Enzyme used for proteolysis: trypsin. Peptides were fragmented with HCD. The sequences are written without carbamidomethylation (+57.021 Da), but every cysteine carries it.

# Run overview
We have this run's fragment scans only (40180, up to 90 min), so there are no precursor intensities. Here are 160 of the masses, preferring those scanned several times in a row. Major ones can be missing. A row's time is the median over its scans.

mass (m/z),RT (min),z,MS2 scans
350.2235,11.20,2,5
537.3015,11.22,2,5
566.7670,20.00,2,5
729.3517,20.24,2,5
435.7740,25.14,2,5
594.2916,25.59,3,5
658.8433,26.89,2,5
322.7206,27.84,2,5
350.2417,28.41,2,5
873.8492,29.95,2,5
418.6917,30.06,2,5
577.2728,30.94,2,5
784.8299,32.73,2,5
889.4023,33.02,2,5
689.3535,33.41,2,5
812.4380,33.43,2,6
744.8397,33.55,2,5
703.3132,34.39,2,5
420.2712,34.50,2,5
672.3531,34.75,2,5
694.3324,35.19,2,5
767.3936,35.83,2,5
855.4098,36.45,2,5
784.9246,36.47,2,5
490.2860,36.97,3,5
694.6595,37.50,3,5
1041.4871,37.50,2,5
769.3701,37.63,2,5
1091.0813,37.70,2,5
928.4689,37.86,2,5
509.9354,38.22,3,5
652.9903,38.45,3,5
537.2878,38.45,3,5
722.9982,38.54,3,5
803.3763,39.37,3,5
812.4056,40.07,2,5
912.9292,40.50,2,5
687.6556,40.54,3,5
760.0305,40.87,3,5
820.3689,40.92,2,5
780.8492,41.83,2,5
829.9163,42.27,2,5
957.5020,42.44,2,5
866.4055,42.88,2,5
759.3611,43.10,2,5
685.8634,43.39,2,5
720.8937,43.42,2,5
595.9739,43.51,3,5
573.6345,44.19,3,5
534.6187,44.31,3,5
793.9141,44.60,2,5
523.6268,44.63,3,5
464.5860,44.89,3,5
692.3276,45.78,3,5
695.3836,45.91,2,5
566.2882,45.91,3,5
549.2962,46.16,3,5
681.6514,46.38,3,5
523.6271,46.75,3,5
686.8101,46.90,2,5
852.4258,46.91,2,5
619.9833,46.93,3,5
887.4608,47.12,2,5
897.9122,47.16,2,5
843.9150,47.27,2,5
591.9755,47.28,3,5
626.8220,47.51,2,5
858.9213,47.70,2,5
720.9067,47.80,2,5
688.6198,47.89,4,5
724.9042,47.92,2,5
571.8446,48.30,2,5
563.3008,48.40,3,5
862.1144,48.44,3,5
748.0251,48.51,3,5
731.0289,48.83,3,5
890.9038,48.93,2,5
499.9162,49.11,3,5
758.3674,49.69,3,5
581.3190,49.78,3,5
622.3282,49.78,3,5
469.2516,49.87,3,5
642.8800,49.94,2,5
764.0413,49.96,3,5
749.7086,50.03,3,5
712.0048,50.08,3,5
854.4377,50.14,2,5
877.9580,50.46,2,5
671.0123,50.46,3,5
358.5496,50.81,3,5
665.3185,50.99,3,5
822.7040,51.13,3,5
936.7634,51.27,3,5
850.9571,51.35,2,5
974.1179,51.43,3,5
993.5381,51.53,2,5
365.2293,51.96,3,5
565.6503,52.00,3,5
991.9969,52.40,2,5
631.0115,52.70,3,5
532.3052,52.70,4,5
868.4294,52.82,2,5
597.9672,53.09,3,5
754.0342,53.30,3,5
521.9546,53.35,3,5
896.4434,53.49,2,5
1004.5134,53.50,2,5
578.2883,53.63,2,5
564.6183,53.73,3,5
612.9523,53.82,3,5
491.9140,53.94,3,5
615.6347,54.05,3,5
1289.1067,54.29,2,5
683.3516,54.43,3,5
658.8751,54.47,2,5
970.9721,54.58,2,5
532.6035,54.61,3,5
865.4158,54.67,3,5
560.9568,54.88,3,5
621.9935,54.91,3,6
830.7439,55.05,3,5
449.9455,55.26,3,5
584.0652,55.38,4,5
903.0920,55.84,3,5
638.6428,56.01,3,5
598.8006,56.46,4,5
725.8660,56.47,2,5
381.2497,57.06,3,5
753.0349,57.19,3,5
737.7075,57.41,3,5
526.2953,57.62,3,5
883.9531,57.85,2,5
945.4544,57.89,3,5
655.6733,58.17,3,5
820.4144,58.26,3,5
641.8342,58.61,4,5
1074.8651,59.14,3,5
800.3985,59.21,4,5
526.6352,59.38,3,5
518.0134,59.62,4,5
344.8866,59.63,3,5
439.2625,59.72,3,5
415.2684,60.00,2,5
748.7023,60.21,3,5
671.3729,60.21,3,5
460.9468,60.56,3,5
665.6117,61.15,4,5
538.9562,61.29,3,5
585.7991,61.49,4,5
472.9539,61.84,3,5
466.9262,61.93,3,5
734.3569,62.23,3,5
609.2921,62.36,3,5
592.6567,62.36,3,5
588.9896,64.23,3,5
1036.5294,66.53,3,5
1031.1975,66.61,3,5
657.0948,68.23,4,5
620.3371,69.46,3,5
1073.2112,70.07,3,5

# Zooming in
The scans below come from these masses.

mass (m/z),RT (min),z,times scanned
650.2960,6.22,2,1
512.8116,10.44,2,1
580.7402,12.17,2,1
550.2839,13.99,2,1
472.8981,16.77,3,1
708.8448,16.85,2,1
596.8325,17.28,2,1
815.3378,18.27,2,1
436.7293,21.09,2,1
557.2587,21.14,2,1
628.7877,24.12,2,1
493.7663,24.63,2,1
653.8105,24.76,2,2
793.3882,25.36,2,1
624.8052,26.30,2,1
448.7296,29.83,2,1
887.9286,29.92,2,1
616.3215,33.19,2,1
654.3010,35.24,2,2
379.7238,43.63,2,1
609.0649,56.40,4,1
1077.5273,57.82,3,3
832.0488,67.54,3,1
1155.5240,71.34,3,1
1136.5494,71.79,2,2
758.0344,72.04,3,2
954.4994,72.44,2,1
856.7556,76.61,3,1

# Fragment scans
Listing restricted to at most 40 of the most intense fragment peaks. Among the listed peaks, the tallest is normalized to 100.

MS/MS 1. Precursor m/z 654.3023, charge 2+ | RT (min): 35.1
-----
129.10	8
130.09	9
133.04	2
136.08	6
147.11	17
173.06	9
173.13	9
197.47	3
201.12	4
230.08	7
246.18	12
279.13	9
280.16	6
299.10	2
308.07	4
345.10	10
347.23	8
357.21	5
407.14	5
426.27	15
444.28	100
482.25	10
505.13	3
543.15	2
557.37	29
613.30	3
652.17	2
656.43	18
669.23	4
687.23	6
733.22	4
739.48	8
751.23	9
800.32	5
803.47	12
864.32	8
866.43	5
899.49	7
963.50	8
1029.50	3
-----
Fragment ions:
147.11	y1+
246.18	y2+
347.23	y3+
444.28	y4+
557.37	y5+
656.43	y6+
803.47	y7+
963.50	y8+
482.25	y8++
173.06	b2+
230.08	b3+
345.10	b4+
505.13	b5+
652.17	b6+
751.23	b7+
864.32	b8+
129.10	y1-H2O+
130.09	y1-NH3+
426.27	y4-H2O+
739.48	y7-CH4SO+
687.23	b7-CH4SO+
733.22	b7-H2O+
800.32	b8-CH4SO+
173.13	internal-TV-CO
201.12	internal-TV
308.07	internal-CM(+15.99)
407.14	internal-CM(+15.99)V
133.04	C(cam) immonium
Sequence: N(+0.98)GGDCM(+15.99)VLPTVK
Confidence in the match: 99%

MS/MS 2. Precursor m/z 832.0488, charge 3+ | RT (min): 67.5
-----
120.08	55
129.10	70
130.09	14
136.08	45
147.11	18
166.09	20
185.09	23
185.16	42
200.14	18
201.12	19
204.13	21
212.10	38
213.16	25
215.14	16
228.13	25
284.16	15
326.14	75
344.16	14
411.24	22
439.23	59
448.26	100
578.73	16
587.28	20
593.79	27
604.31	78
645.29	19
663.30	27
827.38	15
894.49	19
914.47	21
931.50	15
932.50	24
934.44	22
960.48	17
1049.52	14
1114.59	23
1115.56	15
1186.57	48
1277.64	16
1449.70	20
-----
Fragment ions: -
Sequence: unassigned

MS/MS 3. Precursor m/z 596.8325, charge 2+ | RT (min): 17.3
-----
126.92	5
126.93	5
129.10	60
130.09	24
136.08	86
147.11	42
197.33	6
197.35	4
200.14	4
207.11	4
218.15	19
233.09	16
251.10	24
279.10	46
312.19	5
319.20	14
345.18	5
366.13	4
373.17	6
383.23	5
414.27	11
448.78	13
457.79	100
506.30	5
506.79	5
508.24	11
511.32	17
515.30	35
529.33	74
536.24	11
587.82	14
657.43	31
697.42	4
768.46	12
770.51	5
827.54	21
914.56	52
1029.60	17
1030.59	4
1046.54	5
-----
Fragment ions:
147.11	y1+
218.15	y2+
319.20	y3+
529.33	y5+
657.43	y6+
770.51	y7+
827.54	y8+
414.27	y8++
914.56	y9+
457.79	y9++
1029.60	y10+
515.30	y10++
279.10	b2+
366.13	b3+
536.24	b5+
1046.54	b10+
129.10	y1-H2O+
130.09	y1-NH3+
200.14	y2-H2O+
511.32	y5-H2O+
448.78	y9-H2O++
506.30	y10-H2O++
506.79	y10-NH3++
251.10	a2+
508.24	a5+
587.82	p-H2O++
312.19	internal-PLT
373.17	internal-DSGL
383.23	internal-PLTA
136.08	Y immonium
Sequence: YDSGLKPLTAK
Confidence in the match: 99%

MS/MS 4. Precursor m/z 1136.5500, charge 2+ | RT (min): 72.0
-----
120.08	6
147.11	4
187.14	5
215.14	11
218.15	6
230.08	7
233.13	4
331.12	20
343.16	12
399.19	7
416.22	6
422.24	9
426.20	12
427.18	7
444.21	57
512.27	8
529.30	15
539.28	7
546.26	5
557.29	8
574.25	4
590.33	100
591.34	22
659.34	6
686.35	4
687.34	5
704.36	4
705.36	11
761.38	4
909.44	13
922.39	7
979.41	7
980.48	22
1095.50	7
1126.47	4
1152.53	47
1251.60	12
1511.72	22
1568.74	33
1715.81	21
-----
Fragment ions:
147.11	y1+
218.15	y2+
422.24	y4+
590.33	y6+
705.36	y7+
909.44	y9+
980.48	y10+
1095.50	y11+
1152.53	y12+
1251.60	y13+
1511.72	y15+
1568.74	y16+
1715.81	y17+
215.14	b2+
444.21	b4+
557.29	b5+
704.36	b6+
761.38	b7+
426.20	b4-H2O+
427.18	b4-NH3+
539.28	b5-H2O+
686.35	b6-H2O+
687.34	b6-NH3+
187.14	a2+
416.22	a4+
529.30	a5+
230.08	internal-ND
331.12	internal-TND
343.16	internal-NDI
120.08	F immonium
Sequence: LTNDIFGPYVGDAGFDPAGFAK
Confidence in the match: 99%

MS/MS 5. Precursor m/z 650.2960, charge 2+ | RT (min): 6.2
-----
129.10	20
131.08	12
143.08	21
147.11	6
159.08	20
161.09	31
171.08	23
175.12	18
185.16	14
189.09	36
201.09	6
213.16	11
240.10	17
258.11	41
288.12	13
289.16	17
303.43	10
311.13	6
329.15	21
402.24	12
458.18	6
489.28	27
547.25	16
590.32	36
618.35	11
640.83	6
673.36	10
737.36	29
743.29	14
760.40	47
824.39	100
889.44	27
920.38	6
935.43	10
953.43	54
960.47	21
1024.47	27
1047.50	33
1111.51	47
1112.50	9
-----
Fragment ions:
175.12	y1+
289.16	y2+
402.24	y3+
489.28	y4+
590.32	y5+
737.36	y6+
824.39	y7+
953.43	y8+
1024.47	y9+
1111.51	y10+
189.09	b2+
760.40	y7-CH4SO+
889.44	y8-CH4SO+
935.43	y8-H2O+
960.47	y9-CH4SO+
1047.50	y10-CH4SO+
547.25	y10-H2O++
171.08	b2-H2O+
258.11	b3-H2O+
329.15	b4-H2O+
458.18	b5-H2O+
161.09	a2+
131.08	internal-SA-CO
159.08	internal-SA
201.09	internal-AE
288.12	internal-SAE
Sequence: STSAESM(+15.99)TSLNR
Confidence in the match: 99%

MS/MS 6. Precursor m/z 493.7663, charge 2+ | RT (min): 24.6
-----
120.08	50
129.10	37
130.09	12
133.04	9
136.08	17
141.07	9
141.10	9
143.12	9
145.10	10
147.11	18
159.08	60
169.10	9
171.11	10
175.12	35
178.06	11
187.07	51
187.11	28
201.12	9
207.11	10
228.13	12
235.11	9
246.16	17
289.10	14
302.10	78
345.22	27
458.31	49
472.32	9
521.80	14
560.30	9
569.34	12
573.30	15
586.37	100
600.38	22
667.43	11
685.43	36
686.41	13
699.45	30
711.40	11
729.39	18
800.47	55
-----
Fragment ions:
175.12	y1+
246.16	y2+
345.22	y3+
458.31	y4+
586.37	y5+
685.43	y6+
800.47	y7+
187.07	b2+
302.10	b3+
569.34	y5-NH3+
159.08	a2+
143.12	internal-VA-CO
171.11	internal-VA
228.13	internal-VQ
Sequence: DADVQIVAR
Confidence in the match: 99%

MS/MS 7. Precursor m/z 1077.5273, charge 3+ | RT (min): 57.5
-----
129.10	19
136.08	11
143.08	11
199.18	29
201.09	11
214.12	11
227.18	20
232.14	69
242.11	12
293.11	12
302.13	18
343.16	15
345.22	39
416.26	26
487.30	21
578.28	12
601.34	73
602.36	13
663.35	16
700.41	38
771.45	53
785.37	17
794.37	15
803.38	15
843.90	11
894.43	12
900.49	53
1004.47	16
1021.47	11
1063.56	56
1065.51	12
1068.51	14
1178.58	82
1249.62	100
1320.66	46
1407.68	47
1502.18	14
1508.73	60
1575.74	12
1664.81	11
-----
Fragment ions: -
Sequence: no reliable match

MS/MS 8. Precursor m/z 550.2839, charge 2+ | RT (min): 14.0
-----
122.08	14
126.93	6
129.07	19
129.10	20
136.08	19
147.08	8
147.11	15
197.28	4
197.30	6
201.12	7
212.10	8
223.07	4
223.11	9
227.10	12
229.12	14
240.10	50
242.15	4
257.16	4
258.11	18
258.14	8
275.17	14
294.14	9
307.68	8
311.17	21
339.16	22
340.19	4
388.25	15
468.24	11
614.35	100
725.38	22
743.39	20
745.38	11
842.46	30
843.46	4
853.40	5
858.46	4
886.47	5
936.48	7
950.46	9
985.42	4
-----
Fragment ions:
147.11	y1+
275.17	y2+
388.25	y3+
614.35	y5+
307.68	y5++
743.39	y6+
842.46	y7+
258.11	b2+
129.10	y1-H2O+
257.16	y2-H2O+
258.14	y2-NH3+
725.38	y6-H2O+
240.10	b2-H2O+
339.16	b3-H2O+
201.12	internal-VE-CO
227.10	internal-EP
229.12	internal-VE
242.15	internal-IQ
340.19	internal-PEI
468.24	internal-PEIQ
Sequence: EQVEPEIQK
Confidence in the match: 99%

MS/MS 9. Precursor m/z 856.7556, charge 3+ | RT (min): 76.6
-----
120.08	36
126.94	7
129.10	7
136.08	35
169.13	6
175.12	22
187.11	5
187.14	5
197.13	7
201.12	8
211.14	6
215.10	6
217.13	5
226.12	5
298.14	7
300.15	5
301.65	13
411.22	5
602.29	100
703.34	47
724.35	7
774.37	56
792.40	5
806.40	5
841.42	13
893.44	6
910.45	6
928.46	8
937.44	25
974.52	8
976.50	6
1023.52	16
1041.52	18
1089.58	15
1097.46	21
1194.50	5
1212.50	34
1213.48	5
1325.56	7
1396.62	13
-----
Fragment ions:
175.12	y1+
602.29	y5+
301.65	y5++
703.34	y6+
774.37	y7+
937.44	y8+
1097.46	y9+
1212.50	y10+
1325.56	y11+
1396.62	y12+
215.10	b2+
298.14	b3-H2O+
411.22	b4-H2O+
841.42	b8-H2O+
928.46	b9-H2O+
187.11	a2+
201.12	internal-LS
300.15	internal-ALD
136.08	Y immonium
Sequence: VDTIDTTLSILALDCYATPSQDR
Confidence in the match: 90%

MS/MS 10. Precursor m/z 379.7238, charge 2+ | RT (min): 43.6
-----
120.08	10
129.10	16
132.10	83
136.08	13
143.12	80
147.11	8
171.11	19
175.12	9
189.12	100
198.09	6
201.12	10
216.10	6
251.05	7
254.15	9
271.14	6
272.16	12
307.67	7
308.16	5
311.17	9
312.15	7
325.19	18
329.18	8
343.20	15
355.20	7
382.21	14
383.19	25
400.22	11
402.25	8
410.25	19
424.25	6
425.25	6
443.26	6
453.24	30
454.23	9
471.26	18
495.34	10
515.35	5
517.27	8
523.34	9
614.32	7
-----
Fragment ions:
132.10	y1+
189.12	y2+
216.10	b2+
329.18	b3+
400.22	b4+
471.26	b5+
171.11	y2-H2O+
198.09	b2-H2O+
311.17	b3-H2O+
312.15	b3-NH3+
382.21	b4-H2O+
383.19	b4-NH3+
453.24	b5-H2O+
454.23	b5-NH3+
443.26	a5+
201.12	internal-SL
254.15	internal-SLA-H2O
272.16	internal-SLA
343.20	internal-SLAA
Sequence: QSLAAVGL
Confidence in the match: 99%

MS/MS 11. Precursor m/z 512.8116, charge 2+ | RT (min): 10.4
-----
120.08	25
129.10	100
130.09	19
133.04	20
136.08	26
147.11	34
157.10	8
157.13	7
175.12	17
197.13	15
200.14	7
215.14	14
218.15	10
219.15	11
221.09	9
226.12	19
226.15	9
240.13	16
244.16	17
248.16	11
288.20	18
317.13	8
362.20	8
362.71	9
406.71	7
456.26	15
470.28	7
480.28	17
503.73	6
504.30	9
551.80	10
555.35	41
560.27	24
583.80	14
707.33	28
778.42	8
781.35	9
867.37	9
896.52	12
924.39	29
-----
Fragment ions:
147.11	y1+
248.16	y2+
555.35	y5+
896.52	y8+
470.28	b4+
129.10	y1-H2O+
130.09	y1-NH3+
226.12	b2-NH3+
504.30	p-NH3++
Sequence: KNNIPPLTK
Confidence in the match: 99%

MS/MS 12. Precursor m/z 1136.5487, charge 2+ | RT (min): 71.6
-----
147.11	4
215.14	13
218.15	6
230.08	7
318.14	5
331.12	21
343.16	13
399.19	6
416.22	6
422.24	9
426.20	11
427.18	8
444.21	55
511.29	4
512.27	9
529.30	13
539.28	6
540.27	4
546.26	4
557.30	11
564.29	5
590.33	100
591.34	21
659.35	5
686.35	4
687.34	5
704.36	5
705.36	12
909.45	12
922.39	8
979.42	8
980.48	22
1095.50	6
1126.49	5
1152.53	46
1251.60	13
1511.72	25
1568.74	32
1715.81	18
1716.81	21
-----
The same precursor as scan 4 and at about the same time. Recurring here: scan 4's y9+, y10+, y11+, y12+, y13+, y15+, y16+ and y17+.
Fragment ions:
147.11	y1+
218.15	y2+
422.24	y4+
590.33	y6+
705.36	y7+
909.45	y9+
980.48	y10+
1095.50	y11+
1152.53	y12+
1251.60	y13+
1511.72	y15+
1568.74	y16+
1715.81	y17+
215.14	b2+
444.21	b4+
557.30	b5+
704.36	b6+
426.20	b4-H2O+
427.18	b4-NH3+
539.28	b5-H2O+
540.27	b5-NH3+
686.35	b6-H2O+
687.34	b6-NH3+
416.22	a4+
529.30	a5+
230.08	internal-ND
318.14	internal-GPY
331.12	internal-TND
343.16	internal-NDI
1716.81	y17+ isotope
Sequence: LTNDIFGPYVGDAGFDPAGFAK
Confidence in the match: 99%

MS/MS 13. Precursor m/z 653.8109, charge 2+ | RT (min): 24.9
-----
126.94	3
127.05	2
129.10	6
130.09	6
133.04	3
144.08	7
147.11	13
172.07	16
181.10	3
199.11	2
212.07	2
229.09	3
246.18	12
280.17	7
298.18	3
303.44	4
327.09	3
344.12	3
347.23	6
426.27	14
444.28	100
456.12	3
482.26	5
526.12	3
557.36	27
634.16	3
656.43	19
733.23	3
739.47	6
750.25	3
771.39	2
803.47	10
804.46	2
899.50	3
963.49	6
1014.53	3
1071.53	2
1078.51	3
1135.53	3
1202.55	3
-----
Relative to scan 1, the neutral mass is about 0.98 Da lighter. The peaks in common include scan 1's y2+, y3+, y4+, y5+, y6+, y7+, y8+ and y8++. Moved by the same mass: that scan's b2+ to 172.07, b3+ to 229.09, b4+ to 344.12, b7+ to 750.25.
Fragment ions:
147.11	y1+
246.18	y2+
347.23	y3+
444.28	y4+
557.36	y5+
656.43	y6+
803.47	y7+
963.49	y8+
482.26	y8++
1078.51	y9+
1135.53	y10+
172.07	b2+
229.09	b3+
344.12	b4+
750.25	b7+
129.10	y1-H2O+
130.09	y1-NH3+
426.27	y4-H2O+
739.47	y7-CH4SO+
899.50	y8-CH4SO+
1014.53	y9-CH4SO+
212.07	b3-NH3+
327.09	b4-NH3+
634.16	b6-NH3+
733.23	b7-NH3+
144.08	a2+
181.10	internal-PT-H2O
199.11	internal-PT
280.17	internal-PTV-H2O
298.18	internal-PTV
133.04	C(cam) immonium
Sequence: NGGDCM(+15.99)VLPTVK
Confidence in the match: 99%

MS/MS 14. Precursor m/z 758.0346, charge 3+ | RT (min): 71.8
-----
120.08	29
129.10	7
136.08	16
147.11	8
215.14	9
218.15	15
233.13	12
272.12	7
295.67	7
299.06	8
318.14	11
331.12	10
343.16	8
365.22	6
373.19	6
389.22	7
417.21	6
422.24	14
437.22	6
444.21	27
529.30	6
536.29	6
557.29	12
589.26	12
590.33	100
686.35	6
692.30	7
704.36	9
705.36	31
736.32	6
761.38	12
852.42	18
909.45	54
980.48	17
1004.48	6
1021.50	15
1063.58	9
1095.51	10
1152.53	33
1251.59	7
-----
Same neutral mass as scan 12, in a different charge state and at about the same time. Shared peaks include scan 12's y4+, y6+, y7+, y9+, y10+, y11+, y12+ and y13+.
Fragment ions:
147.11	y1+
218.15	y2+
365.22	y3+
422.24	y4+
590.33	y6+
295.67	y6++
705.36	y7+
852.42	y8+
909.45	y9+
980.48	y10+
1095.51	y11+
1152.53	y12+
1251.59	y13+
215.14	b2+
444.21	b4+
557.29	b5+
704.36	b6+
761.38	b7+
1021.50	b9+
129.10	y1-H2O+
686.35	b6-H2O+
1004.48	b9-NH3+
529.30	a5+
272.12	internal-VGD
318.14	internal-GPY
331.12	internal-TND
343.16	internal-NDI
373.19	internal-PAGF
417.21	internal-GPYV
120.08	F immonium
136.08	Y immonium
Sequence: LTNDIFGPYVGDAGFDPAGFAK
Confidence in the match: 99%

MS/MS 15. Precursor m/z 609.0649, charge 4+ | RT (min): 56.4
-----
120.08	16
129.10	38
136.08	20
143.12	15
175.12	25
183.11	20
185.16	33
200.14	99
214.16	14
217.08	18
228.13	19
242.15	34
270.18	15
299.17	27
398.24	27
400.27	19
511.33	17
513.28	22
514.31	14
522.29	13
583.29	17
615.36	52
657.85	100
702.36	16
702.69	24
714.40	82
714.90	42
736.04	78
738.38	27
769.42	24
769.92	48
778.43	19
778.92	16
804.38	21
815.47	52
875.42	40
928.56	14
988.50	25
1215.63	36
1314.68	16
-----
Fragment ions:
175.12	y1+
804.38	y6+
875.42	y7+
988.50	y8+
1215.63	y10+
738.38	y12++
702.36	y17+++
736.04	y18+++
228.13	b2+
200.14	a2+
136.08	Y immonium
702.69	y17+++ isotope
Sequence: NLTDEEKKPYNILAQEDKER
Confidence in the match: 90%
Likely interfering peptide: VGIQIVGDDLTVTNPKR [z=3] - b3+ 270.18, b4+ 398.24, y3+ 400.27, b5+ 511.33, y4+ 514.31, y5+ 615.36, y7+ 815.47, y8+ 928.56

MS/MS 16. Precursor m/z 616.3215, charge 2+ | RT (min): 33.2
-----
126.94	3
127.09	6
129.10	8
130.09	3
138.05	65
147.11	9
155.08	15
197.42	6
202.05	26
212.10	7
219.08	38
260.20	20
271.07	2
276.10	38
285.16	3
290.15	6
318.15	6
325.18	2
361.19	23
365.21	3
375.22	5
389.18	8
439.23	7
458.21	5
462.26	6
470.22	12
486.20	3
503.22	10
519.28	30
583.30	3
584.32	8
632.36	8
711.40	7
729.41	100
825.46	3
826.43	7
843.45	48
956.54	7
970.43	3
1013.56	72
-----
Fragment ions:
147.11	y1+
260.20	y2+
375.22	y3+
462.26	y4+
519.28	y5+
632.36	y6+
729.41	y7+
365.21	y7++
843.45	y8+
956.54	y9+
1013.56	y10+
219.08	b2+
276.10	b3+
389.18	b4+
503.22	b5+
129.10	y1-H2O+
130.09	y1-NH3+
711.40	y7-H2O+
826.43	y8-NH3+
155.08	b2-CH4SO+
212.10	b3-CH4SO+
325.18	b4-CH4SO+
439.23	b5-CH4SO+
486.20	b5-NH3+
361.19	a4+
584.32	p-CH4SO++
285.16	internal-GLN
318.15	internal-M(+15.99)GL
470.22	internal-PLGSD
583.30	internal-PLGSDL
Sequence: AM(+15.99)GLNPLGSDLK
Confidence in the match: 99%

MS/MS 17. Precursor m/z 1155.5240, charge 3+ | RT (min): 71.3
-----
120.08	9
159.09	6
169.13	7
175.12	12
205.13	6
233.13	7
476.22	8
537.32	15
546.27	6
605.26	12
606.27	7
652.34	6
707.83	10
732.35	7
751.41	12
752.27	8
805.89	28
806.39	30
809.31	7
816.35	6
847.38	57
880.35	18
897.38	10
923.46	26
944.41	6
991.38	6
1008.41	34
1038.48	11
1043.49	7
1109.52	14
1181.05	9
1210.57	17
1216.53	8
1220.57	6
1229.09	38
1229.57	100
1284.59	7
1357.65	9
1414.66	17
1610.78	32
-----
Fragment ions:
175.12	y1+
537.32	y4+
652.34	y5+
751.41	y6+
923.46	y8+
1038.48	y9+
1109.52	y10+
1210.57	y11+
1357.65	y12+
1414.66	y13+
707.83	y13++
1610.78	y15+
805.89	y15++
1229.09	y22++
476.22	b4+
605.26	b5+
809.31	b7+
880.35	b8+
1008.41	b9+
1220.57	y22-NH3++
1284.59	y23-NH3++
816.35	b8-CH4SO+
944.41	b9-CH4SO+
991.38	b9-NH3+
546.27	internal-PPFGF
732.35	internal-PPFGFW
120.08	F immonium
159.09	W immonium
806.39	y15++ isotope
Sequence: AFE(+14.02)NEM(+15.99)GAQPPFGFWDPVGFTADGDVDAYKR
Confidence in the match: 50%
Other candidates: AFENE(+14.02)M(+15.99)GAQPPFGFWDPVGFTADGDVDAYKR (5%)
The peaks do not settle the modification site.

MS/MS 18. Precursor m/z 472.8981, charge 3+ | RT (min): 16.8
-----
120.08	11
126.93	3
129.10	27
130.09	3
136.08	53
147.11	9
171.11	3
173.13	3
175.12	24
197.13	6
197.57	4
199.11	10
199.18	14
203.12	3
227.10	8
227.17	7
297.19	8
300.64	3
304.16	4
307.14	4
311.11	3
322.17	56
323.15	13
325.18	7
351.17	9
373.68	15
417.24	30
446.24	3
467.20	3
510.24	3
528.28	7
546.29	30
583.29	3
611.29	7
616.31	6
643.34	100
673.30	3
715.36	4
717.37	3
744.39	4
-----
Fragment ions:
175.12	y1+
304.16	y2+
417.24	y3+
546.29	y4+
643.34	y5+
322.17	y5++
744.39	y6+
510.24	b4+
673.30	b5+
528.28	y4-H2O+
446.24	b4-CH4SO+
171.11	internal-TP-CO
199.11	internal-TP
227.10	internal-PE
311.11	internal-M(+15.99)Y
136.08	Y immonium
Sequence: AKM(+15.99)YYTPEIER
Confidence in the match: 99%

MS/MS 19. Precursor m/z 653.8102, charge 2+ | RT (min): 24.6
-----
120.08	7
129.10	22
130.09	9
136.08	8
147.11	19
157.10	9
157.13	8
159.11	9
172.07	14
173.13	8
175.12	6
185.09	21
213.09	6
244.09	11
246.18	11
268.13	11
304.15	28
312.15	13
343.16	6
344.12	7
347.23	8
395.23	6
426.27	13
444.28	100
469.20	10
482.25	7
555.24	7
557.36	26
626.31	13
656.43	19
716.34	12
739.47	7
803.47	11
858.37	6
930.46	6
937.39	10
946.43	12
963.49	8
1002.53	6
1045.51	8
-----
Same precursor as scan 13 and at about the same time. Recurring here: scan 13's y2+, y3+, y4+, y5+, y6+, y7+, y8+ and y8++.
Fragment ions:
147.11	y1+
246.18	y2+
347.23	y3+
444.28	y4+
557.36	y5+
656.43	y6+
803.47	y7+
963.49	y8+
482.25	y8++
172.07	b2+
344.12	b4+
129.10	y1-H2O+
130.09	y1-NH3+
426.27	y4-H2O+
739.47	y7-CH4SO+
Sequence: NGGDCM(+15.99)VLPTVK
Confidence in the match: 99%

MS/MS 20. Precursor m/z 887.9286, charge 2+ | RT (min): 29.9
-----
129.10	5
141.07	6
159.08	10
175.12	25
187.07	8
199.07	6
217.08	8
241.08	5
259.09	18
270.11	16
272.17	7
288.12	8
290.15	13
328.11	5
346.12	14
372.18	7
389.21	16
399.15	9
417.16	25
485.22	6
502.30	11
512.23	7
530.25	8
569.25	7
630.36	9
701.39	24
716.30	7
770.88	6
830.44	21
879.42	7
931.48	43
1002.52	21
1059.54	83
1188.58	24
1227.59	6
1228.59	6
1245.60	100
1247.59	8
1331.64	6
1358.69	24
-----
Fragment ions:
175.12	y1+
290.15	y2+
389.21	y3+
502.30	y4+
630.36	y5+
701.39	y6+
830.44	y7+
931.48	y8+
1002.52	y9+
1059.54	y10+
1188.58	y11+
1245.60	y12+
1358.69	y13+
159.08	b2+
288.12	b3+
417.16	b4+
530.25	b5+
716.30	b7+
1227.59	y12-H2O+
1228.59	y12-NH3+
141.07	b2-H2O+
270.11	b3-H2O+
399.15	b4-H2O+
512.23	b5-H2O+
569.25	b6-H2O+
879.42	p-NH3++
187.07	internal-GE
199.07	internal-SE-H2O
217.08	internal-SE
241.08	internal-EE-H2O
259.09	internal-EE
328.11	internal-SEE-H2O
346.12	internal-SEE
Sequence: ASEELGEGATEAQIVDR
Confidence in the match: 99%

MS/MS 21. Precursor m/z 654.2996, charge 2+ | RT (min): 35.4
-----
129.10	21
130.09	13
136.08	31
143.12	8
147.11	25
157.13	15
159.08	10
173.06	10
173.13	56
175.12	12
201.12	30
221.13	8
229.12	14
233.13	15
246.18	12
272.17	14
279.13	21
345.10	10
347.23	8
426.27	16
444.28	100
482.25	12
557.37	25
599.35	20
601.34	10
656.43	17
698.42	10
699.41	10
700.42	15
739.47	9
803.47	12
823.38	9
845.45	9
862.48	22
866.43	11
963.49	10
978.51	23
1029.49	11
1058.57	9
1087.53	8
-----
The same precursor as scan 1 and at about the same time. Recurring here: scan 1's y2+, y3+, y4+, y5+, y6+, y7+, y8+ and y8++.
Fragment ions:
147.11	y1+
246.18	y2+
347.23	y3+
444.28	y4+
557.37	y5+
656.43	y6+
803.47	y7+
963.49	y8+
482.25	y8++
173.06	b2+
345.10	b4+
129.10	y1-H2O+
130.09	y1-NH3+
426.27	y4-H2O+
739.47	y7-CH4SO+
Sequence: N(+0.98)GGDCM(+15.99)VLPTVK
Confidence in the match: 98%

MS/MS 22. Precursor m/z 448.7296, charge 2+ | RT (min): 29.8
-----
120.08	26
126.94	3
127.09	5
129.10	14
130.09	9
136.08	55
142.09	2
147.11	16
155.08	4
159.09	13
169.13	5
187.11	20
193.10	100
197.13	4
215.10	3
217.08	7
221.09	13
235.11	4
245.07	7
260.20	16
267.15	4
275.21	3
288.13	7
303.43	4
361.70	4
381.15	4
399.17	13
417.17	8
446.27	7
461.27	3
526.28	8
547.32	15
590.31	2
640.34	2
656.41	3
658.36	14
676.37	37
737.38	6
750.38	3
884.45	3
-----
Fragment ions:
147.11	y1+
260.20	y2+
446.27	y3+
547.32	y4+
676.37	y5+
221.09	b2+
129.10	y1-H2O+
130.09	y1-NH3+
658.36	y5-H2O+
193.10	a2+
288.13	internal-TW
399.17	internal-ETW-H2O
417.17	internal-ETW
136.08	Y immonium
159.09	W immonium
Sequence: GYETWLK
Confidence in the match: 85%
Likely interfering peptide: DVDEFFEGEKK [z=3] - b2+ 215.10, y2+ 275.21, y4+ 461.27, y5+ 590.31, y6+ 737.38, y7+ 884.45

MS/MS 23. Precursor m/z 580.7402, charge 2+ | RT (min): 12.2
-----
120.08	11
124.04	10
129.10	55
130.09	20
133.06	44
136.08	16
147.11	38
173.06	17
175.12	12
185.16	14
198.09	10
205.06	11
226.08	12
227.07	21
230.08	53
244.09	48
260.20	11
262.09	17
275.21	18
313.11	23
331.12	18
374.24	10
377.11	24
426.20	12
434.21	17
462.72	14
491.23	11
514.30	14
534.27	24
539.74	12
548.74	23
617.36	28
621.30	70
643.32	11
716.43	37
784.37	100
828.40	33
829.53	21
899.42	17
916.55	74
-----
Fragment ions:
147.11	y1+
260.20	y2+
374.24	y3+
534.27	y4+
621.30	y5+
784.37	y6+
173.06	b2+
230.08	b3+
377.11	b4+
129.10	y1-H2O+
130.09	y1-NH3+
313.11	b4-CH4SO+
262.09	internal-GGM(+15.99)
136.08	Y immonium
Sequence: DGGM(+15.99)YSCNLK
Confidence in the match: 99%

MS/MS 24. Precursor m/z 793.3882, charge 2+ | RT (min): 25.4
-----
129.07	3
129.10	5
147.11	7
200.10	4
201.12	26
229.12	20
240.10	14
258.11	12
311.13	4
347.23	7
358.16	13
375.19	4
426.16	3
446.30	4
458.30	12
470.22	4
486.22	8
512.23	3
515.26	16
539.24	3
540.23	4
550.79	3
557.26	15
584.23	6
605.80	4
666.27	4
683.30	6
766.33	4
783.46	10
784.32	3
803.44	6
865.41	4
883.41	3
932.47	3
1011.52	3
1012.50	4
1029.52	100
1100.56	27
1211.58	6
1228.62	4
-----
Fragment ions:
147.11	y1+
347.23	y3+
446.30	y4+
932.47	y8+
1029.52	y9+
515.26	y9++
1100.56	y10+
550.79	y10++
1228.62	y11+
229.12	b2+
358.16	b3+
486.22	b4+
557.26	b5+
129.10	y1-H2O+
1011.52	y9-H2O+
1012.50	y9-NH3+
1211.58	y11-NH3+
605.80	y11-H2O++
539.24	b5-H2O+
540.23	b5-NH3+
766.33	b7-NH3+
201.12	a2+
200.10	internal-QA
240.10	internal-EQ-H2O
258.11	internal-EQ
584.23	internal-PENNE
683.30	internal-PENNEV
Sequence: DLEQAPENNEVTVK
Confidence in the match: 99%

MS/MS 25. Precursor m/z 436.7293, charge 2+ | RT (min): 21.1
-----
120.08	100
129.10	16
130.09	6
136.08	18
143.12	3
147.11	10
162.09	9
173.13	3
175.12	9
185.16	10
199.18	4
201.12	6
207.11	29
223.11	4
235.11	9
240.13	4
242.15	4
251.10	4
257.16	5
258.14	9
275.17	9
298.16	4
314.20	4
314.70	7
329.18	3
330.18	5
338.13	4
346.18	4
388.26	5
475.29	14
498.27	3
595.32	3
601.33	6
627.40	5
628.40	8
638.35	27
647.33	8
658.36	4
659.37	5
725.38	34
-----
Fragment ions:
147.11	y1+
275.17	y2+
388.26	y3+
475.29	y4+
638.35	y5+
725.38	y6+
235.11	b2+
129.10	y1-H2O+
130.09	y1-NH3+
257.16	y2-H2O+
258.14	y2-NH3+
207.11	a2+
173.13	internal-SL-CO
201.12	internal-SL
223.11	internal-SY-CO
242.15	internal-LQ
251.10	internal-SY
329.18	internal-SLQ
338.13	internal-SYS
120.08	F immonium
136.08	Y immonium
Sequence: FSYSLQK
Confidence in the match: 75%
Other candidates: FSYSIQK (25%)
I/L variants: identical fragment masses.

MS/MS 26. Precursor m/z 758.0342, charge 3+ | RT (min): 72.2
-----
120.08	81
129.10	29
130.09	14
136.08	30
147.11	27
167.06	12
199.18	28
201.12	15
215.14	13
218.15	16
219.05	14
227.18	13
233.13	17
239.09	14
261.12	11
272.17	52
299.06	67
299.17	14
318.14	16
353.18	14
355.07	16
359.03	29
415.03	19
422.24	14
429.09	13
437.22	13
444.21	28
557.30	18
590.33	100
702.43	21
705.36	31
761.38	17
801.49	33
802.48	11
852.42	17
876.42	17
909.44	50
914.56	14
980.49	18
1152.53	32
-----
The same precursor as scan 14 and at about the same time. The peaks in common include scan 14's y2+, y4+, y6+, y7+, y8+, y9+, y10+ and y12+.
Fragment ions:
147.11	y1+
218.15	y2+
422.24	y4+
590.33	y6+
705.36	y7+
353.18	y7++
852.42	y8+
909.44	y9+
980.49	y10+
1152.53	y12+
215.14	b2+
444.21	b4+
557.30	b5+
761.38	b7+
129.10	y1-H2O+
130.09	y1-NH3+
201.12	y2-NH3+
233.13	internal-PY-CO
261.12	internal-PY
318.14	internal-GPY
120.08	F immonium
136.08	Y immonium
Sequence: LTNDIFGPYVGDAGFDPAGFAK
Confidence in the match: 99%

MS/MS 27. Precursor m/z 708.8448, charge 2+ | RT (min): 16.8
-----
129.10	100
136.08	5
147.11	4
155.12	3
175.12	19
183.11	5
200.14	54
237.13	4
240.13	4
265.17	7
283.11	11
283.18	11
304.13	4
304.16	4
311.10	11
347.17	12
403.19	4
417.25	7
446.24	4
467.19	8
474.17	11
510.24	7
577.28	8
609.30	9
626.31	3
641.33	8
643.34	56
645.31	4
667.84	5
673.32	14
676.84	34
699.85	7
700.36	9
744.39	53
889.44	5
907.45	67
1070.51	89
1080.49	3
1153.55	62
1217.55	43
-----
Same neutral mass as scan 18, at another charge and at about the same time. Recurring here: scan 18's b4+, y1+, y2+, y3+, y5+ and y6+.
Fragment ions:
175.12	y1+
304.16	y2+
417.25	y3+
643.34	y5+
744.39	y6+
907.45	y7+
1070.51	y8+
1217.55	y9+
673.32	y10++
200.14	b2+
347.17	b3+
510.24	b4+
626.31	y5-NH3+
889.44	y7-H2O+
1153.55	y9-CH4SO+
641.33	y10-CH4SO++
183.11	b2-NH3+
283.18	b3-CH4SO+
446.24	b4-CH4SO+
676.84	p-CH4SO++
283.11	internal-M(+15.99)Y-CO
311.10	internal-M(+15.99)Y
474.17	internal-M(+15.99)YY
136.08	Y immonium
Sequence: AKM(+15.99)YYTPEIER
Confidence in the match: 99%

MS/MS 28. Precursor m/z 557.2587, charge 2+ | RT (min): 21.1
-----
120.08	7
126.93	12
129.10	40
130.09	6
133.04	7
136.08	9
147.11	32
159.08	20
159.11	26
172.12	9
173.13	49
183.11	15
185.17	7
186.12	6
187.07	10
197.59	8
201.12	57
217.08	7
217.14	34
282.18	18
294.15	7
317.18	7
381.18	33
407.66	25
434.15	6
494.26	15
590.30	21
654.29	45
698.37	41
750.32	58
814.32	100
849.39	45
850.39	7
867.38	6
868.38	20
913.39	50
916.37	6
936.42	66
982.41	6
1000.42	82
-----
Fragment ions:
147.11	y1+
294.15	y2+
381.18	y3+
494.26	y4+
654.29	y5+
814.32	y6+
407.66	y6++
913.39	y7+
1000.42	y8+
201.12	b2+
129.10	y1-H2O+
130.09	y1-NH3+
317.18	y3-CH4SO+
590.30	y5-CH4SO+
750.32	y6-CH4SO+
849.39	y7-CH4SO+
936.42	y8-CH4SO+
982.41	y8-H2O+
183.11	b2-H2O+
282.18	b3-H2O+
173.13	a2+
434.15	internal-CCL
133.04	C(cam) immonium
Sequence: ISVCCLSM(+15.99)K
Confidence in the match: 99%

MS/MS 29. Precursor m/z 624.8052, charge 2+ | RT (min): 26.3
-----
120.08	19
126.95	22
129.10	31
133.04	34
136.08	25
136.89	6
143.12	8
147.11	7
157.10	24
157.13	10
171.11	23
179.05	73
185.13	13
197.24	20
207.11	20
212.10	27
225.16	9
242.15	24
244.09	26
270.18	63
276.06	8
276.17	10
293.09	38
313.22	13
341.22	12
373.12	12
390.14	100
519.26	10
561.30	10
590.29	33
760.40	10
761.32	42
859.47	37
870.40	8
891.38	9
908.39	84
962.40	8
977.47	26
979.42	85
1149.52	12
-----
Fragment ions:
179.05	y1+
293.09	y2+
390.14	y3+
761.32	y6+
908.39	y7+
979.42	y8+
1149.52	y10+
157.10	b2+
270.18	b3+
341.22	b4+
859.47	b8+
276.06	y2-NH3+
373.12	y3-NH3+
891.38	y7-NH3+
962.40	y8-NH3+
129.10	a2+
313.22	a4+
143.12	internal-GL-CO
157.13	internal-LA-CO
171.11	internal-GL
185.13	internal-LA
212.10	internal-PN
242.15	internal-GLA
244.09	internal-NE
276.17	internal-FK
519.26	internal-FKNE
120.08	F immonium
133.04	C(cam) immonium
Sequence: VGLAFKNEPNC
Confidence in the match: 99%

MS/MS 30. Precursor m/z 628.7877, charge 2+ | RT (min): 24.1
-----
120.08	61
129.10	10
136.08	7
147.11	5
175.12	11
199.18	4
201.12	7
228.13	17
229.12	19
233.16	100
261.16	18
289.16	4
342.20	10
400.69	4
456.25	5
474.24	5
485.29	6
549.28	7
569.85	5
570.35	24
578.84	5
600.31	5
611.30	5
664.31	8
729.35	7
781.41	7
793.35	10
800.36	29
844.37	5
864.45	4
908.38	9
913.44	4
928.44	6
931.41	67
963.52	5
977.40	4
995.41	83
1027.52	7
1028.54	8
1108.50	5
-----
Fragment ions:
175.12	y1+
289.16	y2+
549.28	y4+
664.31	y5+
793.35	y6+
908.38	y7+
995.41	y8+
1108.50	y9+
261.16	b2+
485.29	y4-CH4SO+
600.31	y5-CH4SO+
729.35	y6-CH4SO+
931.41	y8-CH4SO+
977.40	y8-H2O+
233.16	a2+
201.12	internal-IS
228.13	internal-LN
120.08	F immonium
Sequence: FISDEDM(+15.99)LNR at M+1
Confidence in the match: 99%

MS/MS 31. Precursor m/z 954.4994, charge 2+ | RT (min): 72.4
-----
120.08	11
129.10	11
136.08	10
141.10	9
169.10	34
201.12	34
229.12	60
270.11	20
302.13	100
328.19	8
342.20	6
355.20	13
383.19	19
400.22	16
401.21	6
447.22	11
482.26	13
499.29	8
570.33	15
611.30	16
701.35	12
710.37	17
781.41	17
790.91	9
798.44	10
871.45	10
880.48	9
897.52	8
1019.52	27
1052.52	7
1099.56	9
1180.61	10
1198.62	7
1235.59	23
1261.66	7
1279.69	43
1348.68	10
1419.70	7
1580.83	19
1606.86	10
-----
Fragment ions:
302.13	y3+
401.21	y4+
701.35	y7+
871.45	y9+
1099.56	y11+
1198.62	y12+
1580.83	y16+
790.91	y16++
229.12	b2+
328.19	b3+
482.26	b5+
710.37	b7+
1606.86	b16+
383.19	y4-H2O+
1180.61	y12-H2O+
201.12	a2+
141.10	internal-PA-CO
169.10	internal-PA
270.11	internal-PGD
342.20	internal-IVE
400.22	internal-VGDK
611.30	internal-PGDIVE
Sequence: DLVPGDIVEVAVGDKVPAD
Confidence in the match: 99%

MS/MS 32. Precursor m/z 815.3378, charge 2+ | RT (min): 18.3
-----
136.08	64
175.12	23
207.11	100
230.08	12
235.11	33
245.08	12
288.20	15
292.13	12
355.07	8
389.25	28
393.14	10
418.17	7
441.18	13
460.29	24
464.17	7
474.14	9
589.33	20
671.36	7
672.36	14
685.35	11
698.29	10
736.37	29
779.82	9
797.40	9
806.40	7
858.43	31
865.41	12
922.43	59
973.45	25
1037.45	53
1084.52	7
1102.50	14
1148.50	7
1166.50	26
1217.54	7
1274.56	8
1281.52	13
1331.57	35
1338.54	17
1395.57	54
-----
Fragment ions:
175.12	y1+
288.20	y2+
389.25	y3+
460.29	y4+
589.33	y5+
736.37	y6+
865.41	y7+
922.43	y8+
1037.45	y9+
1166.50	y10+
1281.52	y11+
1338.54	y12+
1395.57	y13+
698.29	y13++
779.82	y14++
235.11	b2+
292.13	b3+
464.17	b5+
672.36	y6-CH4SO+
858.43	y8-CH4SO+
973.45	y9-CH4SO+
1102.50	y10-CH4SO+
1148.50	y10-H2O+
1331.57	y13-CH4SO+
207.11	a2+
230.08	internal-GGD
245.08	internal-DE
393.14	internal-YGGD
136.08	Y immonium
Sequence: AYGGDEDGEM(+15.99)EATLR
Confidence in the match: 99%

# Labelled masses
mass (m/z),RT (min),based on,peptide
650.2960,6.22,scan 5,STSAESM(+15.99)TSLNR
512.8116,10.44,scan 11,KNNIPPLTK
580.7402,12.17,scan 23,DGGM(+15.99)YSCNLK
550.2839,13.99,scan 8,EQVEPEIQK
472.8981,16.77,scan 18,AKM(+15.99)YYTPEIER
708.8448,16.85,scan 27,AKM(+15.99)YYTPEIER
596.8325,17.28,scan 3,YDSGLKPLTAK
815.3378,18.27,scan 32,AYGGDEDGEM(+15.99)EATLR
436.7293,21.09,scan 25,FSYSLQK (I or L uncertain)
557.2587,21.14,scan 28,ISVCCLSM(+15.99)K
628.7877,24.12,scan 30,FISDEDM(+15.99)LNR at M+1
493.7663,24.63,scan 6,DADVQIVAR
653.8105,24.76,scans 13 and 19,NGGDCM(+15.99)VLPTVK
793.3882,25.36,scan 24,DLEQAPENNEVTVK
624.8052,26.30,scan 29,VGLAFKNEPNC
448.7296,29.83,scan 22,GYETWLK
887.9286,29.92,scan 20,ASEELGEGATEAQIVDR
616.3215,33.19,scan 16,AM(+15.99)GLNPLGSDLK
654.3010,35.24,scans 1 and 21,N(+0.98)GGDCM(+15.99)VLPTVK
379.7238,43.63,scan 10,QSLAAVGL
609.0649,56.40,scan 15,NLTDEEKKPYNILAQEDKER
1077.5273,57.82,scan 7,unknown
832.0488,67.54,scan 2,unknown
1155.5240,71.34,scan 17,AFE(+14.02)NEM(+15.99)GAQPPFGFWDPVGFTADGDVDAYKR (uncertain)
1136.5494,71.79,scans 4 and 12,LTNDIFGPYVGDAGFDPAGFAK
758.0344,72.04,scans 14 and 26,LTNDIFGPYVGDAGFDPAGFAK
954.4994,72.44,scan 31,DLVPGDIVEVAVGDKVPAD
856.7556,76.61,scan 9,VDTIDTTLSILALDCYATPSQDR